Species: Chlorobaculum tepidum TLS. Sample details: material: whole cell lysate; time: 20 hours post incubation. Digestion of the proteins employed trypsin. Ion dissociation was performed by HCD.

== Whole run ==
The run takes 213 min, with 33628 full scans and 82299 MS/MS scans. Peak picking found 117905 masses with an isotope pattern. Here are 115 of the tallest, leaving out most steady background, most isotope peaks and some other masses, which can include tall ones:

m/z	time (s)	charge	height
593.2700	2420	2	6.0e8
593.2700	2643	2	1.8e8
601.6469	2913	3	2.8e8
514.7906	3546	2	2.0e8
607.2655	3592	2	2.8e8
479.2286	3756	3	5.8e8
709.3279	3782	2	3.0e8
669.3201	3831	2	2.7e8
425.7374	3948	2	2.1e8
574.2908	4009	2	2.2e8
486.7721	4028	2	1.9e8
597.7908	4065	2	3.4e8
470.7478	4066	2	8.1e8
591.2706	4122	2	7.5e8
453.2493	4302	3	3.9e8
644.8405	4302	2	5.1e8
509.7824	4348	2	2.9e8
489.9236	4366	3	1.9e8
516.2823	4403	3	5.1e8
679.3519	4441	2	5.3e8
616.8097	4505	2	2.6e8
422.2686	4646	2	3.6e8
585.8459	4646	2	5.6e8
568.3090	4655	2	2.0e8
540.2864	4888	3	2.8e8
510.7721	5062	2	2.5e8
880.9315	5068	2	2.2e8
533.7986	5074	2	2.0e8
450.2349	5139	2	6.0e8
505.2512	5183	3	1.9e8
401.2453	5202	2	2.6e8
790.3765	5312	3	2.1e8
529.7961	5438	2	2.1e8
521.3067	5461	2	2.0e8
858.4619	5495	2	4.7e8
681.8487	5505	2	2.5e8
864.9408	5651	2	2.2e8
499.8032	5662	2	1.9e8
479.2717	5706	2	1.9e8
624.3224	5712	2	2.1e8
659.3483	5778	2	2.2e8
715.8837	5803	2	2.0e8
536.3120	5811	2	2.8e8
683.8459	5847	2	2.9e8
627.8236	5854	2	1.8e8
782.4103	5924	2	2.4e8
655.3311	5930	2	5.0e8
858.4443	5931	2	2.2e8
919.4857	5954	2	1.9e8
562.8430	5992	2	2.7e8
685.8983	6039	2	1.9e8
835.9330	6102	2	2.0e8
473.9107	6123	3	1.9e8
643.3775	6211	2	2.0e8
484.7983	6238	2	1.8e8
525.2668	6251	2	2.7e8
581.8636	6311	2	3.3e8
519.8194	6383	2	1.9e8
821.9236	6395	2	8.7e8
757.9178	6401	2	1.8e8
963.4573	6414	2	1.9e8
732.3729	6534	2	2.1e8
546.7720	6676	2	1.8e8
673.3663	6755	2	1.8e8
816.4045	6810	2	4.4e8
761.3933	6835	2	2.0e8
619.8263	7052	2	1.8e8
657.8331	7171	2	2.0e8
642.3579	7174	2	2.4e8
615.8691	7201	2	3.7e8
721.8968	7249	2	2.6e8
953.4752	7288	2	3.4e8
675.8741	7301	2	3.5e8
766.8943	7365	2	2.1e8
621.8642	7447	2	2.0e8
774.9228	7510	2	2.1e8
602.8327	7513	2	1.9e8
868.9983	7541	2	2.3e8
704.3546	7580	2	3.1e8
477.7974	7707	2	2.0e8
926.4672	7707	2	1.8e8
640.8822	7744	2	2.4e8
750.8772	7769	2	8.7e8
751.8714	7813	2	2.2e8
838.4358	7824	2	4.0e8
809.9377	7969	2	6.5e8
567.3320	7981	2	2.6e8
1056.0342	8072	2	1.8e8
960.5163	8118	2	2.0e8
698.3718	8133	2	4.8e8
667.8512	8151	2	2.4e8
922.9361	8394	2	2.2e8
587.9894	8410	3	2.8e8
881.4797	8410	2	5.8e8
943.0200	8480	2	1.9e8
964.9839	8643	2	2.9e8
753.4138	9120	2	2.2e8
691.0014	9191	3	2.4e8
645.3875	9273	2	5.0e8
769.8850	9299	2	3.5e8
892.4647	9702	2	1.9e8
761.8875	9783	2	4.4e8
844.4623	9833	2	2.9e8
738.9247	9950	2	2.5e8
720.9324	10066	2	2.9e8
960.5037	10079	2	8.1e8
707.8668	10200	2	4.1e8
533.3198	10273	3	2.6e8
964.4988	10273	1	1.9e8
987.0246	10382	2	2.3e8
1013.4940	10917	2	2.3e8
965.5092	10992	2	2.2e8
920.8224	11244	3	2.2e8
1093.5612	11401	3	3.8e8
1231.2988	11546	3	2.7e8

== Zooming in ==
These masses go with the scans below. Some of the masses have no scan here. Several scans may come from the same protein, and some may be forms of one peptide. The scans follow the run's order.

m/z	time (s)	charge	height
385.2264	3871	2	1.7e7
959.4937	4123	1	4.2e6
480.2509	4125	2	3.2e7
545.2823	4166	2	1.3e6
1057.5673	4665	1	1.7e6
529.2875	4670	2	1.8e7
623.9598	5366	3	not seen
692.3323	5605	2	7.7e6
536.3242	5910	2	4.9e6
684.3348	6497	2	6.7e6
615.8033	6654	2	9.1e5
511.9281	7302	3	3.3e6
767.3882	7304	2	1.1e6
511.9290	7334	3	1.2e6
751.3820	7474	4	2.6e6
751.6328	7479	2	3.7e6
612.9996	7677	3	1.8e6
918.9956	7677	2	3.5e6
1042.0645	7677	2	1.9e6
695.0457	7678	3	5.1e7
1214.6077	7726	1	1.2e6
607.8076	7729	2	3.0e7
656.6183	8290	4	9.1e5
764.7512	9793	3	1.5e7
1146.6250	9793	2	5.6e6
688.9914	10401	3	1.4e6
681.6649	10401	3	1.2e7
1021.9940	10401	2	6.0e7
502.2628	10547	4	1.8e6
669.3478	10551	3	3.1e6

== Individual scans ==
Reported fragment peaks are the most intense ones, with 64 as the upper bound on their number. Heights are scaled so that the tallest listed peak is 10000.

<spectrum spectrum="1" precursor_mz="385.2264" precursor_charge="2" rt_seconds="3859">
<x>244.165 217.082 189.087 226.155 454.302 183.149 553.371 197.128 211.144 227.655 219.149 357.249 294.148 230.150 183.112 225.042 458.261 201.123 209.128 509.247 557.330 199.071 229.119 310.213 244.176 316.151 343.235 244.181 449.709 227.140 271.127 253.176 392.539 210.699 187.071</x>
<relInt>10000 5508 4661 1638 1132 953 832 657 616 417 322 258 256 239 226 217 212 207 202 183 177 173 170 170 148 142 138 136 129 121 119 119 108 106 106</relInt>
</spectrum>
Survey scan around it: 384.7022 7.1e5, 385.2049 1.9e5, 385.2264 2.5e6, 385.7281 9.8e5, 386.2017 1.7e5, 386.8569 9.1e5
Proposed peptide: SEVPIPK
Estimated confidence: high, 98%
Fragment ions: y2 (244.165); b2 (217.082); a2 (189.087); y2-H2O (226.155); y4 (454.302); int(PI-CO) (183.149); y5 (553.371); int(VP) (197.128); int(PI) (211.144); y4++ (227.655); y3 (357.249); int(EV-CO) (201.123); b2-H2O (199.071); int(EV) (229.119); int(VPI) (310.213); b3 (316.151); y2-NH3 (227.140)

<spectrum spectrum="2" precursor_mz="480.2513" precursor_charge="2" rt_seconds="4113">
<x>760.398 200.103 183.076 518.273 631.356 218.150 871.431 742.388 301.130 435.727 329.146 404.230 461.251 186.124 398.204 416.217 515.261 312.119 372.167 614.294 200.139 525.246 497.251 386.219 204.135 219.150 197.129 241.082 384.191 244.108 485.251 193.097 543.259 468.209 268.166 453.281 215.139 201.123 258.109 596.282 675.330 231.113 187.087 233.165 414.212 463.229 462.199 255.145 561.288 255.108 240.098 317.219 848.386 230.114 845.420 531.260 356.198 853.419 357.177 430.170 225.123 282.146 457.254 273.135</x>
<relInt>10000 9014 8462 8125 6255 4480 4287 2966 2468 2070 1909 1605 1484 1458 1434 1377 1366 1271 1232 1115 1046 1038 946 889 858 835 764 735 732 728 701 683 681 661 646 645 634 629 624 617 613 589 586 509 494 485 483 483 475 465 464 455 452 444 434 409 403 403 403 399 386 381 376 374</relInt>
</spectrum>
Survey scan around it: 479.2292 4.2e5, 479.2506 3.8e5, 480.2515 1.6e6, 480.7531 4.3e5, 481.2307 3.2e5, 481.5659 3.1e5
Proposed peptide: AQELGGWAK
Estimated confidence: high, 99%
Fragment ions: y7 (760.398); b2 (200.103); b2-NH3 (183.076); y5 (518.273); y6 (631.356); y2 (218.150); y8-NH3 (871.431); y7-H2O (742.388); int(GGW) (301.130); y8-H2O++ (435.727); b3 (329.146); y3 (404.230); y4 (461.251); b3-NH3 (312.119); int(GGWA) (372.167); y2-H2O (200.139); y3-H2O (386.219); int(GW) (244.108); y2-NH3 (201.123); int(QE) (258.109); int(LGGW) (414.212); int(QE-H2O) (240.098); int(QE-CO) (230.114); int(ELGG) (357.177)

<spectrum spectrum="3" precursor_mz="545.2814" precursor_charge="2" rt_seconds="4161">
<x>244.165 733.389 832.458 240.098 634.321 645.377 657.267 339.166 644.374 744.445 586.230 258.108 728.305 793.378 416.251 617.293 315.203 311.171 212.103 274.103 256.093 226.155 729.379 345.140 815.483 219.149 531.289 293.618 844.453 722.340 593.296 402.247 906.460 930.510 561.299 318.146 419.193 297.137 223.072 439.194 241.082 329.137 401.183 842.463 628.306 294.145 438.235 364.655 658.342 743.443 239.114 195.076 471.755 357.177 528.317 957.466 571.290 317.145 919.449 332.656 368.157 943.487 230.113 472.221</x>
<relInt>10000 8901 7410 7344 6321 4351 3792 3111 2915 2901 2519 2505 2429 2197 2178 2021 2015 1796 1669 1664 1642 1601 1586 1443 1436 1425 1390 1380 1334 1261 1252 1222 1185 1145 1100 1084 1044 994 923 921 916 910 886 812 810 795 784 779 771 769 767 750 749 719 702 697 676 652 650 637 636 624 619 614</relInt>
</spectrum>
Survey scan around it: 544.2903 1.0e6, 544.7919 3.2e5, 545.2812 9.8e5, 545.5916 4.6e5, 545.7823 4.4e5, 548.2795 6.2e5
Proposed peptide: EQVVW(diox)TAPK
Estimated confidence: fairly high, 90%
Fragment ions: y2 (244.165); y6 (733.389); y7 (832.458); b2-H2O (240.098); y5 (634.321); b3-H2O (339.166); b2 (258.108); y4 (416.251); y5-NH3 (617.293); y3 (315.203); y2-H2O (226.155); int(VW(diox)) (318.146); int(VW(diox)T) (419.193); b2-NH3 (241.082); int(VW(diox)T-H2O) (401.183); b4-H2O (438.235); y8-H2O++ (471.755); b3 (357.177); y8-NH3 (943.487); a2 (230.113)

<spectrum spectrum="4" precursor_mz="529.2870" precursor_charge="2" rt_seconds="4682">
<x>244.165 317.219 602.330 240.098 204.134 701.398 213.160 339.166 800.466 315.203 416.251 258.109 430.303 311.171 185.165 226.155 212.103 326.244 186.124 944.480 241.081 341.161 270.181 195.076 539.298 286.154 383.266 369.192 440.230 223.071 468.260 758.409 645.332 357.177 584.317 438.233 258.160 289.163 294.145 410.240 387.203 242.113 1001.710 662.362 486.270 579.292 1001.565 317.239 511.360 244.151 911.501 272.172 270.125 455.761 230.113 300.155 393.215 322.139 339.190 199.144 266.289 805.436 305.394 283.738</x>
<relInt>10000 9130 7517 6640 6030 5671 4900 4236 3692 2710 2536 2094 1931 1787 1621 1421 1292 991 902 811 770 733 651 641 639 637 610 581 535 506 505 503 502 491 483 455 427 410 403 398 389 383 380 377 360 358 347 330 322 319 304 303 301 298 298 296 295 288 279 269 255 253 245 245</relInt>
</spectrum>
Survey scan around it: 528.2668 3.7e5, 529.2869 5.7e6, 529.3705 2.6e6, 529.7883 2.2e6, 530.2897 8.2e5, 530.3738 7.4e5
Relative to scan 3, this peptide measures about 31.99 Da lighter. Recurring here: that scan's b2, b3, y2, y3 and y4. Shifted by that mass: that scan's y5 to 602.330, y6 to 701.398, y7 to 800.466.
Proposed peptide: EQVVWTAPK
Estimated confidence: high, 99%
Fragment ions: y2 (244.165); y5 (602.330); b2-H2O (240.098); y6 (701.398); b3-H2O (339.166); y7 (800.466); y3 (315.203); y4 (416.251); b2 (258.109); y2-H2O (226.155); b2-NH3 (241.081); int(VW) (286.154); int(VWT-H2O) (369.192); b3 (357.177); y5-H2O (584.317); b4-H2O (438.233); int(VW-CO) (258.160); int(VWT) (387.203); int(VVWT) (486.270); y8-NH3 (911.501); y8-H2O++ (455.761); a2 (230.113); int(VV) (199.144)

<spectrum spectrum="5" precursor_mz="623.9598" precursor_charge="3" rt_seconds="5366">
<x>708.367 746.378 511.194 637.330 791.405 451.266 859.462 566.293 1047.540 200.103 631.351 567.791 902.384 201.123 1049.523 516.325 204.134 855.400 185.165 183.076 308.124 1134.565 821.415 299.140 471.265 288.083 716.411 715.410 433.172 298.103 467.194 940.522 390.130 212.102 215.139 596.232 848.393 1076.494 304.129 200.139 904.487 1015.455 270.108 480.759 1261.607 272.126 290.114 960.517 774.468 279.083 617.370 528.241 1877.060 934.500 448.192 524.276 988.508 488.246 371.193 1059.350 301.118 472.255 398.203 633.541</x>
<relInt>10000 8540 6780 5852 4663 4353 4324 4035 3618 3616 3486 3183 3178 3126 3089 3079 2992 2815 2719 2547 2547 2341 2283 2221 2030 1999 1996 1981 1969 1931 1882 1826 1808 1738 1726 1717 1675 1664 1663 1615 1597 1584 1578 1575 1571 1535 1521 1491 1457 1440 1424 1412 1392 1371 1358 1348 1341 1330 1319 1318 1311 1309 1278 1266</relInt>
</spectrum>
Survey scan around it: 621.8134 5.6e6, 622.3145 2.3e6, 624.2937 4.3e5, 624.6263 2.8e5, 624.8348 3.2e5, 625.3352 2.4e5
Proposed peptide: GDDAKEGTQLM(ox)AADYLR
Estimated confidence: high, 99%
Fragment ions: y6 (708.367); y5 (637.330); y7-CH4SO (791.405); y3 (451.266); y4 (566.293); b9 (902.384); y7 (855.400); b3 (288.083); y8-CH4SO (904.487); int(M(ox)AA) (290.114)

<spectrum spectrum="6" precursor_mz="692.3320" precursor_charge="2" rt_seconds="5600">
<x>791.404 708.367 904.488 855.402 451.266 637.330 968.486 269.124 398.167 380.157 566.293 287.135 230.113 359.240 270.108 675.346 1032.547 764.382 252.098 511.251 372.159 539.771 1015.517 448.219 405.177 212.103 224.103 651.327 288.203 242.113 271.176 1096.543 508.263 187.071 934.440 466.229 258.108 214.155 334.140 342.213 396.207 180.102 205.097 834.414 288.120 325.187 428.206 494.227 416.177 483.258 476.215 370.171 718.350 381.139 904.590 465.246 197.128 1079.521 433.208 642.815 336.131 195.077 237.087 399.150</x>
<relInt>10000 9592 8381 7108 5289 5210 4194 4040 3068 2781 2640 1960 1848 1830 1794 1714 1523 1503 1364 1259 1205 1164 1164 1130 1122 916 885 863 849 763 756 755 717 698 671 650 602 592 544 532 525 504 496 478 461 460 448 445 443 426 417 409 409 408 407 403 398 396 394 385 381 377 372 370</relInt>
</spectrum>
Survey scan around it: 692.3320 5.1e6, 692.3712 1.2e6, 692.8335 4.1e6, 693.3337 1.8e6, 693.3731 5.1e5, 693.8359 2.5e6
Relative to scan 5, the neutral mass is about 486.21 Da lighter. Shared peaks include that scan's y3, y4, y5, y6 and y7. Moved by the same mass: that scan's b9 to 416.177 (b4 here).
Proposed peptide: EGTQLM(ox)AADYLR
Estimated confidence: high, 99%
Fragment ions: y7-CH4SO (791.404); y6 (708.367); y8-CH4SO (904.488); y7 (855.402); y3 (451.266); y5 (637.330); y8 (968.486); int(GTQ-H2O) (269.124); b4-H2O (398.167); y4 (566.293); int(GTQ) (287.135); int(TQ) (230.113); b3-H2O (270.108); y9-CH4SO (1032.547); b5-H2O (511.251); y9-H2O++ (539.771); int(TQ-H2O) (212.103); y2 (288.203); y2-NH3 (271.176); y9 (1096.543); b2 (187.071); int(AAD) (258.108); y7-CH4SO++ (396.207); b3 (288.120); y7++ (428.206); b4 (416.177); y9-NH3 (1079.521); b4-NH3 (399.150)

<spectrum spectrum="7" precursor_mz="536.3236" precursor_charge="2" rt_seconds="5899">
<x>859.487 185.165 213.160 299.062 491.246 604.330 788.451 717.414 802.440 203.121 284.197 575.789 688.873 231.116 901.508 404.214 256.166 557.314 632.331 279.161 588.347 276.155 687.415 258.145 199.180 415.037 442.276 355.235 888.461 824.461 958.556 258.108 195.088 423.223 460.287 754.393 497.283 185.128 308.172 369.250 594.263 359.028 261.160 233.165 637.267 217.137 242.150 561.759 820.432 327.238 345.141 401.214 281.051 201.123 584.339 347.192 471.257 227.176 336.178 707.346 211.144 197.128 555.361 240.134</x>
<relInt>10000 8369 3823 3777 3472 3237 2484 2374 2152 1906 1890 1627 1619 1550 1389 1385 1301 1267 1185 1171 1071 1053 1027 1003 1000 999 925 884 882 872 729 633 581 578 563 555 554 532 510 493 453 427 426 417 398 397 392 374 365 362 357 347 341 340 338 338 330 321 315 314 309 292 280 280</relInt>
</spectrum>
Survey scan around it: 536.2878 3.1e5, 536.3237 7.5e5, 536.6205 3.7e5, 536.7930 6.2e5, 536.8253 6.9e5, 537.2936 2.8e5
Proposed peptide: LVAAIISGAEK
Estimated confidence: high, 99%
Fragment ions: y9 (859.487); a2 (185.165); b2 (213.160); y5 (491.246); y6 (604.330); y8 (788.451); y7 (717.414); b3 (284.197); y4 (404.214); int(AAI) (256.166); y2 (276.155); y2-H2O (258.145); int(II-CO) (199.180); b4 (355.235); y10 (958.556); int(GAE) (258.108); int(AI) (185.128); int(AAII) (369.250); int(VAA) (242.150); a4 (327.238); int(SGAE) (345.141); int(IS) (201.123); y3 (347.192); int(II) (227.176)
Probably co-isolated: GIVDVQTIAR [z=2] - y4 (460.287); y5 (588.347); y6 (687.415); y7 (802.440); y8 (901.508)

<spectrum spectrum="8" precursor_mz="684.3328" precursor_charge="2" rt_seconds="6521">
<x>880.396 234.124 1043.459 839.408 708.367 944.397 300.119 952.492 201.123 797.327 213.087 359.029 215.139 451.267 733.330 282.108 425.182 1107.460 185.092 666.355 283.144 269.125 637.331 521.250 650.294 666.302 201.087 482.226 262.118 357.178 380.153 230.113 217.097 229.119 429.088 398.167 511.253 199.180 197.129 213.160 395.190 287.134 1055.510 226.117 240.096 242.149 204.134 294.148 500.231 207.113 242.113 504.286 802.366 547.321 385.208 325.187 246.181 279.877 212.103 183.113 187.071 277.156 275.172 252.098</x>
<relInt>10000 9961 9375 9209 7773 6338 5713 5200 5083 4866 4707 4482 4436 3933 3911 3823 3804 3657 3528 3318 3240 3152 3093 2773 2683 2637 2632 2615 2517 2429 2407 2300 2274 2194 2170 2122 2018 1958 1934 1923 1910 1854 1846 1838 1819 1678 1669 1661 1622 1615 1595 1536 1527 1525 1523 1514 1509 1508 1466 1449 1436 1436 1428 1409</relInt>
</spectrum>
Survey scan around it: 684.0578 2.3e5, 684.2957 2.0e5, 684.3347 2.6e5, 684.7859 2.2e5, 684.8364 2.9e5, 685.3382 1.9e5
Compared with scan 6, this peptide measures about 16.00 Da lighter. Recurring here: that scan's b2, y3, y5 and y6. Shifted by that mass: that scan's y7 to 839.408, y8 to 952.492.
Proposed peptide: EGTQLMAADYLR
Estimated confidence: high, 99%
Fragment ions: y7 (839.408); y6 (708.367); y8 (952.492); y3 (451.267); y5 (637.331); b4-H2O (398.167); b5-H2O (511.253); b2 (187.071)
Probably co-isolated: NFYFM(ox)EMNTR [z=2] - b2 (262.118); b3 (425.182); y4 (521.250); y5 (650.294); y6 (797.327); y7 (944.397); y8 (1107.460)

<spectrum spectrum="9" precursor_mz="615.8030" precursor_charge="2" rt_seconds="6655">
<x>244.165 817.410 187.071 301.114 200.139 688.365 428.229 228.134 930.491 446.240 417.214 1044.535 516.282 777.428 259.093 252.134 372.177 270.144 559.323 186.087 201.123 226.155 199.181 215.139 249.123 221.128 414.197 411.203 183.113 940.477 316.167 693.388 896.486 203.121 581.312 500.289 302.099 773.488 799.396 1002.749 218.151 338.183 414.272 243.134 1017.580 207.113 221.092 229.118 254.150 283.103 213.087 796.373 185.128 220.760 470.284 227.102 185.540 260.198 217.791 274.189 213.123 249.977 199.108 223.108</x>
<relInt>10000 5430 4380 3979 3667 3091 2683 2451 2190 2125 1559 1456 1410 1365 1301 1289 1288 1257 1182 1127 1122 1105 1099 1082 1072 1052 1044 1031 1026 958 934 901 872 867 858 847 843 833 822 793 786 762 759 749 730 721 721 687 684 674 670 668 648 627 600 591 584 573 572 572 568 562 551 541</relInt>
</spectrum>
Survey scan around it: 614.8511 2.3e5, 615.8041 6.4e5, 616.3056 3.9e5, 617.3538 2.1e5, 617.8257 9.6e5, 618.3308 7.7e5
Proposed peptide: DANLEELW(ox)PK
Estimated confidence: medium, 75%
Fragment ions: y2 (244.165); y6 (817.410); b2 (187.071); b3 (301.114); int(NL-CO) (200.139); y5 (688.365); y3-H2O (428.229); int(NL) (228.134); y7 (930.491); y3 (446.240); y8 (1044.535); int(EE) (259.093); int(LEE) (372.177); y4 (559.323); int(AN) (186.087); y2-H2O (226.155); int(LE-CO) (215.139); b4 (414.197); int(LW(ox)) (316.167); y6-H2O (799.396); int(LE) (243.134); b3-H2O (283.103)

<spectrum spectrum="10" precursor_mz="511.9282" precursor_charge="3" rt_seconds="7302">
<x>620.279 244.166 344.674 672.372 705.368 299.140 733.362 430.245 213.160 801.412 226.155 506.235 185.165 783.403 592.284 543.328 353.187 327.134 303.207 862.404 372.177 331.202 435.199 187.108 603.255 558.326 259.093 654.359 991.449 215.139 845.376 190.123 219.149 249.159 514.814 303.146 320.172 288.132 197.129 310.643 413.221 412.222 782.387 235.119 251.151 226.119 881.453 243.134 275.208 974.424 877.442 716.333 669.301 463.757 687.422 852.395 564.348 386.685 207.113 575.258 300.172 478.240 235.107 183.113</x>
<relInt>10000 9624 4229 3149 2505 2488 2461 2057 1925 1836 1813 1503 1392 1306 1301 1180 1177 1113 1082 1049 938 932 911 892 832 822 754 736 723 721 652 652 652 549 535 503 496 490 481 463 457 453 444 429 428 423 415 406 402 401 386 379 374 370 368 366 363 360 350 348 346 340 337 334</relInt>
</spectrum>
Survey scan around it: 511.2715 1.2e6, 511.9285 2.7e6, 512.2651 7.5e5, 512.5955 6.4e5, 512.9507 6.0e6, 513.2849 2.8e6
Proposed peptide: YRDANLEELWPK
Estimated confidence: high, 99%
Fragment ions: b5 (620.279); y2 (244.166); y5 (672.372); a6 (705.368); b6 (733.362); y3 (430.245); y6 (801.412); y2-H2O (226.155); b4 (506.235); y6-H2O (783.403); a5 (592.284); y4 (543.328); b7 (862.404); int(LEE) (372.177); b3 (435.199); b5-NH3 (603.255); int(EE) (259.093); y5-H2O (654.359); b8 (991.449); int(LE-CO) (215.139); b7-NH3 (845.376); b2-NH3 (303.146); b2 (320.172); b5++ (310.643); y3-NH3 (413.221); int(LE) (243.134); b8-NH3 (974.424); b6-NH3 (716.333); y3-NH3++ (207.113); int(LW) (300.172); a4 (478.240)

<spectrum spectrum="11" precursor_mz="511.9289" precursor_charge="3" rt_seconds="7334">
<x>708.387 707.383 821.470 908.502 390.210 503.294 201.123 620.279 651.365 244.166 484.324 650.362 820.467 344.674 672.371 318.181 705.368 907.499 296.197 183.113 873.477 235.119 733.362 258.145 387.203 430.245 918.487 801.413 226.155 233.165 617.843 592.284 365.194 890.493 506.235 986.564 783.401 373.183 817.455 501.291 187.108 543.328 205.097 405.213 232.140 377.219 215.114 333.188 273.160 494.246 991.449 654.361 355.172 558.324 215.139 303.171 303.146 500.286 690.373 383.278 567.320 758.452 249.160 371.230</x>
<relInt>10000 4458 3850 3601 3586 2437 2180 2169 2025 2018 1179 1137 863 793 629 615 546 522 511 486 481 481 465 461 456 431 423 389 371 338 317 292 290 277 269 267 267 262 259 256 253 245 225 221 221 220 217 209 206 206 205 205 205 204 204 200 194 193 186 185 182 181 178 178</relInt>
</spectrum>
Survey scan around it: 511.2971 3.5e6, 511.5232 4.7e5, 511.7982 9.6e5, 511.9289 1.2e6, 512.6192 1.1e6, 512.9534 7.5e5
The same precursor as scan 10. Shared peaks include scan 10's b5, b6, b8, y2, y3, y4, y5 and y6.
Proposed peptide: YRDANLEELWPK
Estimated confidence: fairly high, 90%
Fragment ions: b5 (620.279); y2 (244.166); y5 (672.371); a6 (705.368); b6 (733.362); y3 (430.245); y6 (801.413); y2-H2O (226.155); a5 (592.284); b4 (506.235); y6-H2O (783.401); y4 (543.328); b8 (991.449); y5-H2O (654.361); b2-NH3 (303.146)
Probably co-isolated: LSIGFIGTGR [z=2] - b2 (201.123); y2 (232.140); y3 (333.188); b4 (371.230); y4 (390.210); y5 (503.294); y6 (650.362); y7 (707.383); y8 (820.467); y9 (907.499)

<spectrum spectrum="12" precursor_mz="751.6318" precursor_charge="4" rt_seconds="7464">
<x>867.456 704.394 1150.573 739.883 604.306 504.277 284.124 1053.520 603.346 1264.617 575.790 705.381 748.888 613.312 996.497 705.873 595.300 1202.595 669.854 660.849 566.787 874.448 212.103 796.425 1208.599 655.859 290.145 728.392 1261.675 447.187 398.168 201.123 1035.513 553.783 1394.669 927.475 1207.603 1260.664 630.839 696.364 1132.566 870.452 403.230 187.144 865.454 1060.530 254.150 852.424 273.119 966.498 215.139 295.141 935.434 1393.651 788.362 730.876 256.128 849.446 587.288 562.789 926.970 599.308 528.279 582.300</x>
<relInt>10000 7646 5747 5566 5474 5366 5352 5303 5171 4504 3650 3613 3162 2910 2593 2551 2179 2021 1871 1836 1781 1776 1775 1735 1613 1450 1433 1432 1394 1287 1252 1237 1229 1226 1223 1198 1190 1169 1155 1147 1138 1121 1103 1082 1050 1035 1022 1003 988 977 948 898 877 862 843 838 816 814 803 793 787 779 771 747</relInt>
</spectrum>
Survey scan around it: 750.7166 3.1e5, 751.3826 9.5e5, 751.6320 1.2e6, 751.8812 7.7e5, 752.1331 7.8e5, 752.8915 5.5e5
Proposed peptide: KDGNITVHTGTTIASIEGGPGEYTVTIDR with an M+1 precursor
Estimated confidence: high, 99%
Fragment ions: y7 (867.456); y6 (704.394); y10 (1150.573); b15-H2O++ (739.883); y11++ (604.306); y4 (504.277); b3-NH3 (284.124); y9 (1053.520); y5 (603.346); y12 (1264.617); y10++ (575.790); b15++ (748.888); b12++ (613.312); y8 (996.497); y11-H2O++ (595.300); b13++ (669.854); b13-H2O++ (660.849); y10-H2O++ (566.787); int(GGP) (212.103); b16-H2O++ (796.425); b12-NH3 (1208.599); y2 (290.145); b7 (728.392); int(PGEY) (447.187); b4-NH3 (398.168); int(TV) (201.123); y9-H2O (1035.513); b11-H2O++ (553.783); b19++ isotope (927.475); y11 (1207.603); b14-H2O++ (696.364); y10-H2O (1132.566); y3 (403.230); int(IT-CO) (187.144); b8 (865.454); y21-H2O++ (1060.530); y2-NH3 (273.119); b9 (966.498); int(IT) (215.139); y13 (1393.651); b5-NH3++ (256.128); y7-H2O (849.446); b11++ (562.789); b19++ (926.970); b18+++ (599.308); b5 (528.279)

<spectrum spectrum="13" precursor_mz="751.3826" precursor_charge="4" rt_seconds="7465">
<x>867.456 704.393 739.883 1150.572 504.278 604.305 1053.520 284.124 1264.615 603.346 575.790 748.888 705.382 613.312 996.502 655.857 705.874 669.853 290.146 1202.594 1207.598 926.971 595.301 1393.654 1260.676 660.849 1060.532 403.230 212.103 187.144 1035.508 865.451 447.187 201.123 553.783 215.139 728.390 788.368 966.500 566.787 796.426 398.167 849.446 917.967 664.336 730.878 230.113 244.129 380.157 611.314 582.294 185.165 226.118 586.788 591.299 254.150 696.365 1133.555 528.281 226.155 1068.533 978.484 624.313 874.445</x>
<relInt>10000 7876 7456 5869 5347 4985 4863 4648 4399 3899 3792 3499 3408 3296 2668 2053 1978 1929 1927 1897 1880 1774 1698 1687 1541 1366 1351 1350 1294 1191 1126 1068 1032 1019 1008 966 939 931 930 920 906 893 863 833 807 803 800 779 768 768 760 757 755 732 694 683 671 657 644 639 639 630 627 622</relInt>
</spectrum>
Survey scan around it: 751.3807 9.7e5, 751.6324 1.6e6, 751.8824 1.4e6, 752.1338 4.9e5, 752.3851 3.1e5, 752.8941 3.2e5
Proposed peptide: KDGNITVHTGTTIASIEGGPGEYTVTIDR
Estimated confidence: high, 99%
Fragment ions: y7 (867.456); y6 (704.393); b15-H2O++ (739.883); y10 (1150.572); y4 (504.278); y11++ (604.305); y9 (1053.520); b3-NH3 (284.124); y12 (1264.615); y5 (603.346); y10++ (575.790); b15++ (748.888); b12++ (613.312); y8 (996.502); b13++ (669.853); y2 (290.146); y11 (1207.598); b19++ (926.971); y11-H2O++ (595.301); y13 (1393.654); b13-H2O++ (660.849); y21-H2O++ (1060.532); y3 (403.230); int(GGP) (212.103); int(IT-CO) (187.144); y9-H2O (1035.508); b8 (865.451); int(PGEY) (447.187); int(TV) (201.123); b11-H2O++ (553.783); int(IT) (215.139); b7 (728.390); b9 (966.500); y10-H2O++ (566.787); b16-H2O++ (796.426); b4-NH3 (398.167); y7-H2O (849.446); b19-H2O++ (917.967); b2 (244.129); b6-H2O (611.314); b2-H2O (226.118); b14-H2O++ (696.365); y10-NH3 (1133.555); b5 (528.281); b22++ (1068.533); y8-H2O (978.484)

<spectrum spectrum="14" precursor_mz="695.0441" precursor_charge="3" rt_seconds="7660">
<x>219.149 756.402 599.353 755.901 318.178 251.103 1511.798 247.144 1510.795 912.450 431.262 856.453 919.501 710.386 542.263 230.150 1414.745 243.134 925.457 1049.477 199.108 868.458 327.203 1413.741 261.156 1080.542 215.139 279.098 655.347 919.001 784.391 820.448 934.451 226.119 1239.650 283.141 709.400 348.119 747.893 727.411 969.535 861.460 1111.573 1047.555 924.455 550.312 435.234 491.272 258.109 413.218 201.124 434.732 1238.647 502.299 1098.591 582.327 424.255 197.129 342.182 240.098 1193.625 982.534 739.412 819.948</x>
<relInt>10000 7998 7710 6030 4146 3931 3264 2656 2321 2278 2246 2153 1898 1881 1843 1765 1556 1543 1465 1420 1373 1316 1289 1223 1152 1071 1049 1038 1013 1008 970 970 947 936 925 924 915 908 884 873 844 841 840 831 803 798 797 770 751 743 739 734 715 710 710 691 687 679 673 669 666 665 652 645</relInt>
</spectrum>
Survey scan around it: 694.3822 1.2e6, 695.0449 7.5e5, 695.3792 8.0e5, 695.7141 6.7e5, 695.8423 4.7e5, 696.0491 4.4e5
Proposed peptide: VFPTKPPFAEIEQPAIGNK
Estimated confidence: high, 99%
Fragment ions: a2 (219.149); y14++ isotope (756.402); y6 (599.353); y14++ (755.901); y3 (318.178); y14 isotope (1511.798); b2 (247.144); y14 (1510.795); y4 (431.262); y8 (856.453); y17++ isotope (919.501); y7-NH3 (710.386); int(PPFAE) (542.263); int(TK) (230.150); y13 isotope (1414.745); int(EI) (243.134); int(PT) (199.108); int(PTK) (327.203); y13 (1413.741); y2 (261.156); int(EI-CO) (215.139); int(PPFAEI) (655.347); y17++ (919.001); y15++ isotope (820.448); int(QP) (226.119); y7 (727.411); y9 (969.535); y16-H2O++ (861.460); int(EQ) (258.109); int(PPFA) (413.218); y5 (502.299); y10 (1098.591); y6-NH3 (582.327); int(PTKP) (424.255); int(PPF) (342.182); int(EQ-H2O) (240.098); y15++ (819.948)

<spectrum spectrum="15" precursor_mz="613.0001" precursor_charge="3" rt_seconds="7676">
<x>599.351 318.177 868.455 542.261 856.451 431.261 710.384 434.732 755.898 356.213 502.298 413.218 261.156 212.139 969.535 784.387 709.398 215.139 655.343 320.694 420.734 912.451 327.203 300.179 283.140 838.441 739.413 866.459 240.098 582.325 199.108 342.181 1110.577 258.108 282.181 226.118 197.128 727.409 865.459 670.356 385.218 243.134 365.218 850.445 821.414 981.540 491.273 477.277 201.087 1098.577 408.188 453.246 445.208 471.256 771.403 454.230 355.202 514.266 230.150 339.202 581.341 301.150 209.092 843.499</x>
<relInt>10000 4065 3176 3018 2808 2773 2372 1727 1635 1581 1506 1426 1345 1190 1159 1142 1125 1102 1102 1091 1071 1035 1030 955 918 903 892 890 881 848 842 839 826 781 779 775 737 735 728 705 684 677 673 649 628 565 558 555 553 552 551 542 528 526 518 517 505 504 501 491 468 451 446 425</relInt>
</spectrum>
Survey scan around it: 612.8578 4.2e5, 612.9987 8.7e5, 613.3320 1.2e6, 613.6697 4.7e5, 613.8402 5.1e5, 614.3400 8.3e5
Relative to scan 14, this peptide measures about 246.13 Da lighter. The two peak together, so the shorter may have broken off the longer in the ion source. The peaks in common include that scan's y4, y5, y6, y7, y8, y9, y10 and y14++.
Proposed peptide: PTKPPFAEIEQPAIGNK
Estimated confidence: high, 99%
Fragment ions: y6 (599.351); y3 (318.177); b8 (868.455); int(PPFAE) (542.261); y8 (856.451); y4 (431.261); y7-NH3 (710.384); b8++ (434.732); y14++ (755.898); y5 (502.298); int(PPFA) (413.218); y2 (261.156); int(TK-H2O) (212.139); y9 (969.535); int(EI-CO) (215.139); int(PPFAEI) (655.343); b3 (327.203); y6++ (300.179); y8-H2O (838.441); b7 (739.413); int(EQ-H2O) (240.098); y6-NH3 (582.325); b2 (199.108); int(PPF) (342.181); b10 (1110.577); int(EQ) (258.108); int(PAI) (282.181); int(QP) (226.118); y7 (727.409); int(EI) (243.134); b8-H2O (850.445); b9 (981.540); b9++ (491.273); int(AE) (201.087); y10 (1098.577); int(PAIGN) (453.246); int(PFAE) (445.208); int(TK) (230.150); int(PAIG) (339.202); y3-NH3 (301.150)

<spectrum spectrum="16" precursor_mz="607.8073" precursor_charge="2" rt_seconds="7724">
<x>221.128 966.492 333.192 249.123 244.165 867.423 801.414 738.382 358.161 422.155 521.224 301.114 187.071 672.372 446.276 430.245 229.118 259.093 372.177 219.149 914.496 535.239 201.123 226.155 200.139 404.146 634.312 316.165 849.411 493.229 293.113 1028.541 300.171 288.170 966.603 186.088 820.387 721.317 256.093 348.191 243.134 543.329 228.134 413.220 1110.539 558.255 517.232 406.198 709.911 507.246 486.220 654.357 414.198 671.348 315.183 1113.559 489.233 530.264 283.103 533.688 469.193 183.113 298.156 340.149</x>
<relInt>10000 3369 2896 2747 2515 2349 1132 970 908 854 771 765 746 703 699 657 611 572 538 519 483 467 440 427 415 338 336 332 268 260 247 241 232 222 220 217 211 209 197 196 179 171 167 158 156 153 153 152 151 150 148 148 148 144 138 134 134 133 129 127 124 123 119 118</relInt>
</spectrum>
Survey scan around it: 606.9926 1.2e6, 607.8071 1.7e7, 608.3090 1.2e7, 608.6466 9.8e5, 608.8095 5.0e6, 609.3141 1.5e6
Compared with scan 10, this peptide measures about 319.16 Da lighter. Recurring here: scan 10's y2, y3, y4, y5 and y6. Moved by the same mass: scan 10's b4 to 187.071 (b2 here), b5 to 301.114 (b3 here), b6 to 414.198 (b4 here).
Proposed peptide: DANLEELWPK
Estimated confidence: high, 99%
Fragment ions: y2 (244.165); y6 (801.414); b3 (301.114); b2 (187.071); y5 (672.372); y3 (430.245); y7 (914.496); y2-H2O (226.155); y8 (1028.541); y4 (543.329); y3-NH3 (413.220); y5-H2O (654.357); b4 (414.198); b3-H2O (283.103)

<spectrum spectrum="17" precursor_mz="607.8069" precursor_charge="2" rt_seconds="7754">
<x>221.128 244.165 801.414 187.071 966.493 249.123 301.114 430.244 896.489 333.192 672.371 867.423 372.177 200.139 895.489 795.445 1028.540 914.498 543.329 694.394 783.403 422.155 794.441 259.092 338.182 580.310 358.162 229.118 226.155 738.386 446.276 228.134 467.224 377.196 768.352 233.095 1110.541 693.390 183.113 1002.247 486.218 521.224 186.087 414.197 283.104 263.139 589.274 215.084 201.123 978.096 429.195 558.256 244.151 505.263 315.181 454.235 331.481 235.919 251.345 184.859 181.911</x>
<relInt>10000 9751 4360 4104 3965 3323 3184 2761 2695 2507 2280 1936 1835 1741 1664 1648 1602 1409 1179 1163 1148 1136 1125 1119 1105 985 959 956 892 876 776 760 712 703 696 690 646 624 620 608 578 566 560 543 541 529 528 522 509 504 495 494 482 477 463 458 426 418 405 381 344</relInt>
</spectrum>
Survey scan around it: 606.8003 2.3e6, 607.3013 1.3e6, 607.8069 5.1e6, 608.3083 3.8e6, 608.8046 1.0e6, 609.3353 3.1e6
Same precursor as scan 16. The peaks in common include that scan's b4, y2, y3, y4, y5, y6, y7 and y8.
Proposed peptide: DANLEELWPK
Estimated confidence: high, 99%
Fragment ions: y2 (244.165); y6 (801.414); b2 (187.071); b3 (301.114); y3 (430.244); y7-H2O (896.489); y5 (672.371); int(LEE) (372.177); int(NL-CO) (200.139); y8 (1028.540); y7 (914.498); y4 (543.329); y6-H2O (783.403); int(EE) (259.092); y2-H2O (226.155); int(NL) (228.134); int(NLEE) (486.218); int(AN) (186.087); b4 (414.197); b3-H2O (283.104); int(EELW) (558.256)
Probably co-isolated: DAMTTLLEYR [z=2] - y2 (338.182); y3 (467.224); y4 (580.310); y5 (693.390); y6 (794.441); y7 (895.489)

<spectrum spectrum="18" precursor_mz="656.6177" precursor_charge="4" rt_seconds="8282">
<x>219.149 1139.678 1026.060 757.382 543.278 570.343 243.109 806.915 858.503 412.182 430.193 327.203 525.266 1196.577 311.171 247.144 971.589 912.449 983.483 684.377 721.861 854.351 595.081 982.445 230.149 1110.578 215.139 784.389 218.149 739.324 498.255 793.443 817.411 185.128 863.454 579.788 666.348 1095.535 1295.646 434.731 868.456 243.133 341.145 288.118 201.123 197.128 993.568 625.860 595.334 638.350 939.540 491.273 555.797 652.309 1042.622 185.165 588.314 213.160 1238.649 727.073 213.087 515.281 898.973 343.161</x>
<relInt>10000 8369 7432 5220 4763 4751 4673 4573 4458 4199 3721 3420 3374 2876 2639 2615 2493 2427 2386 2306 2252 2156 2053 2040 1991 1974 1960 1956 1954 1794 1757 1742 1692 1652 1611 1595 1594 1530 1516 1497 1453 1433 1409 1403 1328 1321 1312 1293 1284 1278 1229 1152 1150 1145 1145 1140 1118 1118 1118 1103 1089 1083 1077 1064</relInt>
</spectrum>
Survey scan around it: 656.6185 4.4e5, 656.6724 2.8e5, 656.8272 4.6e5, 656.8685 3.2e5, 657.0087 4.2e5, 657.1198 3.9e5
Against scan 14, the neutral mass is about 540.33 Da heavier. Shared peaks include that scan's b2. Shifted by that mass, divided by the ion's charge: scan 14's y3 to 858.503 (y8 here), y4 to 971.589 (y9 here), y5 to 1042.622 (y10 here), y6 to 1139.678 (y11 here), y14++ to 1026.060 (y19++ here).
Proposed peptide: VFPTKPPFAEIEQPAIGNKIEAVK
Estimated confidence: fairly high, 90%
Fragment ions: a2 (219.149); y11 (1139.678); y19++ (1026.060); y11++ (570.343); y8 (858.503); int(PTK) (327.203); b2 (247.144); y9 (971.589); y19+++ (684.377); y22++++ (595.081); y12-NH3++ (625.860); y22++++ isotope (595.334); y10 (1042.622); y20+++ (727.073)

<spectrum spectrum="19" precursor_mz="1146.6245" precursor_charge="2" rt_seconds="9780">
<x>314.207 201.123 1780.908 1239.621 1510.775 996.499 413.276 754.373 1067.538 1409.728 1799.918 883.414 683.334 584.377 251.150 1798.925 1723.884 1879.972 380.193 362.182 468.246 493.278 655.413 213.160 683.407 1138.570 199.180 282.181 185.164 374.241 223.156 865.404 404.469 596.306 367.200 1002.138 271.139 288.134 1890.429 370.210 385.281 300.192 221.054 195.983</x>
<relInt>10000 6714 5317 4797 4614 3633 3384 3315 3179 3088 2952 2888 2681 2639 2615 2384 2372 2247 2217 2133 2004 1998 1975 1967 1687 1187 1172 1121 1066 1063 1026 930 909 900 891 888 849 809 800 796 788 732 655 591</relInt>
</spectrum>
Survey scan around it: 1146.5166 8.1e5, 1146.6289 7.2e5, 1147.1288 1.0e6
Proposed peptide: TVLVVGGGVTGLTAALEASQTGYK
Estimated confidence: high, 99%
Fragment ions: b3 (314.207); b2 (201.123); y19 (1780.908); y12 (1239.621); y15 (1510.775); y9 (996.499); b4 (413.276); y7 (754.373); y10 (1067.538); y14 (1409.728); y8 (883.414); y6 (683.334); y18 (1723.884); y20 (1879.972); y4 (468.246); a8 (655.413); int(VL) (213.160); b8 (683.407); y11 (1138.570); int(VL-CO) (185.164); y8-H2O (865.404); y5 (596.306); y3 (367.200); int(VGGG) (271.139); a4 (385.281)

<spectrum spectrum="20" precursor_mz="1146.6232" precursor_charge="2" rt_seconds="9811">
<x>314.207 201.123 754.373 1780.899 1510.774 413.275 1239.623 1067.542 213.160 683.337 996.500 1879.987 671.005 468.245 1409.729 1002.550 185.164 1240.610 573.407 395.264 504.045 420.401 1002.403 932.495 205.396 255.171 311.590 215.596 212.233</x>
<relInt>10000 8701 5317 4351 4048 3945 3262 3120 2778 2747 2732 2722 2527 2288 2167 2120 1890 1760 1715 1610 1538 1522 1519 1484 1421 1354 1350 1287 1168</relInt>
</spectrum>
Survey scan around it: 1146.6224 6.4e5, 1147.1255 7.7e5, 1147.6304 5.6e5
Same precursor as scan 19. Shared peaks include scan 19's y7, y9, y10, y12, y14, y15, y19 and y20.
Proposed peptide: TVLVVGGGVTGLTAALEASQTGYK
Estimated confidence: high, 99%
Fragment ions: b3 (314.207); b2 (201.123); y7 (754.373); y19 (1780.899); y15 (1510.774); b4 (413.275); y12 (1239.623); y10 (1067.542); int(VL) (213.160); y6 (683.337); y9 (996.500); y20 (1879.987); y4 (468.245); y14 (1409.729); int(VL-CO) (185.164); b4-H2O (395.264)

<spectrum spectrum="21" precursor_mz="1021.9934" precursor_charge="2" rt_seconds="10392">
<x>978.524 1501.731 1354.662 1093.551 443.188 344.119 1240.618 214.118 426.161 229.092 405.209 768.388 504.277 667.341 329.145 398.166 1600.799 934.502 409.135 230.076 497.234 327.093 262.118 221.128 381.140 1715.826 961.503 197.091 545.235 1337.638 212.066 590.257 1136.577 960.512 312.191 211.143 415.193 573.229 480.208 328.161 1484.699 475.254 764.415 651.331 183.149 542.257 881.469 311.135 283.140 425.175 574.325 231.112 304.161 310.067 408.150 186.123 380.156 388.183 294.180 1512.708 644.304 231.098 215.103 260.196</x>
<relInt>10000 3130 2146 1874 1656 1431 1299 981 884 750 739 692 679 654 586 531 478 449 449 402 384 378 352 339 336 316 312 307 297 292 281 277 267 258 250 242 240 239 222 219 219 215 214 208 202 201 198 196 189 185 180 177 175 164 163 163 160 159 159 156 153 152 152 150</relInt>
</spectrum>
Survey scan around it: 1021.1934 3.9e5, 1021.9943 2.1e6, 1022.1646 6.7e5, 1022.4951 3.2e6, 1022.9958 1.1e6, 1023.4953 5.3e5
Proposed peptide: VNNDVFNFDPLTYVTER
Estimated confidence: high, 99%
Fragment ions: y8 (978.524); y12 (1501.731); y11 (1354.662); y9 (1093.551); b4 (443.188); int(NND) (344.119); y10 (1240.618); b2 (214.118); b4-NH3 (426.161); int(NN) (229.092); y3 (405.209); y6 (768.388); y4 (504.277); y5 (667.341); int(NDV) (329.145); y13 (1600.799); int(ND) (230.076); int(FN) (262.118); y14 (1715.826); y8-NH3 (961.503); b2-NH3 (197.091); y11-NH3 (1337.638); y8-H2O (960.512); int(PLT) (312.191); int(PL) (211.143); a4 (415.193); b3 (328.161); y12-NH3 (1484.699); int(PLTY) (475.254); int(PL-CO) (183.149); b5 (542.257); y7 (881.469); b3-NH3 (311.135); b4-H2O (425.175); int(PLTYV) (574.325); y2 (304.161); a2 (186.123); y3-NH3 (388.183); int(PLT-H2O) (294.180); int(TE) (231.098); int(DV) (215.103)

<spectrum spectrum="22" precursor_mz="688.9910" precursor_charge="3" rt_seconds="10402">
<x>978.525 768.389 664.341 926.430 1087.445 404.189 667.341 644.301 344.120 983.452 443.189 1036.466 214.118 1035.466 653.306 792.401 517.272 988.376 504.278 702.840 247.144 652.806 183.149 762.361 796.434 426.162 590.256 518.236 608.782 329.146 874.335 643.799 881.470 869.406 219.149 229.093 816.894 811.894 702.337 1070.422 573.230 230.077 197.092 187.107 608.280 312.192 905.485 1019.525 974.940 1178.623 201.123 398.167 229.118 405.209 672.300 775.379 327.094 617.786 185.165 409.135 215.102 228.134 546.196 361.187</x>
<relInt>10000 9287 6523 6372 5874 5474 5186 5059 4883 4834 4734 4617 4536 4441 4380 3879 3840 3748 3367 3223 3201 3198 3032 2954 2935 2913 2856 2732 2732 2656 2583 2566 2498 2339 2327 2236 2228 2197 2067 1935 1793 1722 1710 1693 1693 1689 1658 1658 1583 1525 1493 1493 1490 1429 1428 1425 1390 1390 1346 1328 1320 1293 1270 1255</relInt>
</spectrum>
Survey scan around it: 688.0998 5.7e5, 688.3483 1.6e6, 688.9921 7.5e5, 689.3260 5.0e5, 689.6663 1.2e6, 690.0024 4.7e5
Against scan 21, this peptide measures about 21.98 Da heavier. The peaks in common include that scan's b2, b4, y3, y4, y5, y6, y7 and y8.
Proposed peptide: VNNDVFNFDPLTYVTER with a sodium ion in place of a proton (+21.982 Da) (unlocalised)
Estimated confidence: fairly high, 90%
Fragment ions: y8 (978.525); y6 (768.389); y15++ (926.430); b9 (1087.445); y5 (667.341); int(NND) (344.120); y16++ (983.452); b4 (443.189); b2 (214.118); y4 (504.278); y12++ (762.361); b4-NH3 (426.162); int(NDV) (329.146); y7 (881.470); y14++ (869.406); y13++ (811.894); b9-NH3 (1070.422); b2-NH3 (197.092); int(PLT) (312.192); y16-NH3++ (974.940); y3 (405.209); b6-NH3 (672.300); int(FNFD(na)) (546.196); int(VFN) (361.187)

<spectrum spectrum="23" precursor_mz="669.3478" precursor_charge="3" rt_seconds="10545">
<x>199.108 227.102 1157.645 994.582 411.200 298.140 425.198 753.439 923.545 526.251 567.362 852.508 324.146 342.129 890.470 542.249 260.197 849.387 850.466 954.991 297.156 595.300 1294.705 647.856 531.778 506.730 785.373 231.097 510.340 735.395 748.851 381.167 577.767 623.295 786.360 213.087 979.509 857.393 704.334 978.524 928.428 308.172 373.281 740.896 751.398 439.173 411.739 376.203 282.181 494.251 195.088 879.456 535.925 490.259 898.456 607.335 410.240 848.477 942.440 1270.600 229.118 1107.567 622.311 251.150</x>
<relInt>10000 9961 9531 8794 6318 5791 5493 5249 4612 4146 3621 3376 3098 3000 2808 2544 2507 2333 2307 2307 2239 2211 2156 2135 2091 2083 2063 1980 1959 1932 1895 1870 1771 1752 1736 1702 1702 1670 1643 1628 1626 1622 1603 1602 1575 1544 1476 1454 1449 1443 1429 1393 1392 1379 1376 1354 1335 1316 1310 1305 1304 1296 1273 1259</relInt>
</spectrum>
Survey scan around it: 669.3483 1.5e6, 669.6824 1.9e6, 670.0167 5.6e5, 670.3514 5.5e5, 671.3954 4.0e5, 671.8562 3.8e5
Proposed peptide: PEAIDWHYAAVWGHLLK
Estimated confidence: high, 99%
Fragment ions: a2 (199.108); b2 (227.102); y10 (1157.645); y9 (994.582); b3 (298.140); b7++ (425.198); y6 (753.439); y8 (923.545); b5 (526.251); y5 (567.362); y7 (852.508); int(WH) (324.146); y15++ (890.470); b9++ (542.249); y2 (260.197); b7 (849.387); y16++ (954.991); y11 (1294.705); y11++ (647.856); b8++ (506.730); y4 (510.340); b13++ (748.851); int(WGH) (381.167); b10++ (577.767); int(GHL) (308.172); y3 (373.281); y12++ (740.896); int(DWH) (439.173); int(WGHL) (494.251); int(GH) (195.088); int(ID) (229.118); int(HL) (251.150)

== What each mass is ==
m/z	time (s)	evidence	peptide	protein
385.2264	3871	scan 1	SEVPIPK	Heterodisulfide reductase, subunit A/hydrogenase, delta subunit, putative (Q8KE25)
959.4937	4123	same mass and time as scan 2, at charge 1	AQELGGWAK	Heterodisulfide reductase, subunit A/hydrogenase, delta subunit, putative (Q8KE25)
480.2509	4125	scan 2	AQELGGWAK	Heterodisulfide reductase, subunit A/hydrogenase, delta subunit, putative (Q8KE25)
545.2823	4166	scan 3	EQVVW(diox)TAPK	Heterodisulfide reductase, subunit A/hydrogenase, delta subunit, putative (Q8KE25)
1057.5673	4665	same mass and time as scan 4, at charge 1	EQVVWTAPK	Heterodisulfide reductase, subunit A/hydrogenase, delta subunit, putative (Q8KE25)
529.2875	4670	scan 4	EQVVWTAPK	Heterodisulfide reductase, subunit A/hydrogenase, delta subunit, putative (Q8KE25)
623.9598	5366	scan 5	GDDAKEGTQLM(ox)AADYLR	Heterodisulfide reductase, subunit A/hydrogenase, delta subunit, putative (Q8KE25)
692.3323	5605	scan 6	EGTQLM(ox)AADYLR	Heterodisulfide reductase, subunit A/hydrogenase, delta subunit, putative (Q8KE25)
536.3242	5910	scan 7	LVAAIISGAEK	DegT/DnrJ/EryC1/StrS family protein (Q8KDA3)
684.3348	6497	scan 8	EGTQLMAADYLR	Heterodisulfide reductase, subunit A/hydrogenase, delta subunit, putative (Q8KE25)
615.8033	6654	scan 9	DANLEELW(ox)PK (uncertain)	DegT/DnrJ/EryC1/StrS family protein (Q8KDA3), if the peptide is right
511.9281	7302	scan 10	YRDANLEELWPK	DegT/DnrJ/EryC1/StrS family protein (Q8KDA3)
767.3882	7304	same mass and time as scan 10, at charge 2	YRDANLEELWPK	DegT/DnrJ/EryC1/StrS family protein (Q8KDA3)
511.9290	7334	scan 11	YRDANLEELWPK	DegT/DnrJ/EryC1/StrS family protein (Q8KDA3)
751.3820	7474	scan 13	KDGNITVHTGTTIASIEGGPGEYTVTIDR	Heterodisulfide reductase, subunit A/hydrogenase, delta subunit, putative (Q8KE25)
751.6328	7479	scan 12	KDGNITVHTGTTIASIEGGPGEYTVTIDR with an M+1 precursor	Heterodisulfide reductase, subunit A/hydrogenase, delta subunit, putative (Q8KE25)
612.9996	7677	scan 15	PTKPPFAEIEQPAIGNK	Heterodisulfide reductase, subunit A/hydrogenase, delta subunit, putative (Q8KE25)
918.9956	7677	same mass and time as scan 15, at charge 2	PTKPPFAEIEQPAIGNK	Heterodisulfide reductase, subunit A/hydrogenase, delta subunit, putative (Q8KE25)
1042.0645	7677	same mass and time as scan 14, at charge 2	VFPTKPPFAEIEQPAIGNK	Heterodisulfide reductase, subunit A/hydrogenase, delta subunit, putative (Q8KE25)
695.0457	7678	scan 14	VFPTKPPFAEIEQPAIGNK	Heterodisulfide reductase, subunit A/hydrogenase, delta subunit, putative (Q8KE25)
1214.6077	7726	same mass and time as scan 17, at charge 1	DANLEELWPK	DegT/DnrJ/EryC1/StrS family protein (Q8KDA3)
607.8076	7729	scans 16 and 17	DANLEELWPK	DegT/DnrJ/EryC1/StrS family protein (Q8KDA3)
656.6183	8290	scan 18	VFPTKPPFAEIEQPAIGNKIEAVK	Heterodisulfide reductase, subunit A/hydrogenase, delta subunit, putative (Q8KE25)
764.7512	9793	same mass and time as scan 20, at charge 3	TVLVVGGGVTGLTAALEASQTGYK	Heterodisulfide reductase, subunit A/hydrogenase, delta subunit, putative (Q8KE25)
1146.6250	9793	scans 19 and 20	TVLVVGGGVTGLTAALEASQTGYK	Heterodisulfide reductase, subunit A/hydrogenase, delta subunit, putative (Q8KE25)
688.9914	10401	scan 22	VNNDVFNFDPLTYVTER, carrying a sodium ion in place of a proton (+21.982 Da) at an undetermined site	Heterodisulfide reductase, subunit A/hydrogenase, delta subunit, putative (Q8KE25)
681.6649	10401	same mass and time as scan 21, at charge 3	VNNDVFNFDPLTYVTER	Heterodisulfide reductase, subunit A/hydrogenase, delta subunit, putative (Q8KE25)
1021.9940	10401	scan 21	VNNDVFNFDPLTYVTER	Heterodisulfide reductase, subunit A/hydrogenase, delta subunit, putative (Q8KE25)
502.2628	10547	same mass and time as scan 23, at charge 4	PEAIDWHYAAVWGHLLK	DegT/DnrJ/EryC1/StrS family protein (Q8KDA3)
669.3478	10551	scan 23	PEAIDWHYAAVWGHLLK	DegT/DnrJ/EryC1/StrS family protein (Q8KDA3)

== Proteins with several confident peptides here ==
- Scans 1, 2, 3, 4, 5, 6, 8, 12, 13, 14, 15, 18, 19, 20, 21 and 22: 11 peptides of Heterodisulfide reductase, subunit A/hydrogenase, delta subunit, putative (CT0867, Q8KE25). These scans cover residues 75-91, 96-121, 130-136, 143-166, 173-181 and 186-238 of its 750 residues.
- Scans 7, 10, 11, 16, 17 and 23: 4 peptides of DegT/DnrJ/EryC1/StrS family protein (CT1151, Q8KDA3). These scans cover residues 316-332, 337-348 and 373-383 of its 385 residues. Scan 9 may belong here too.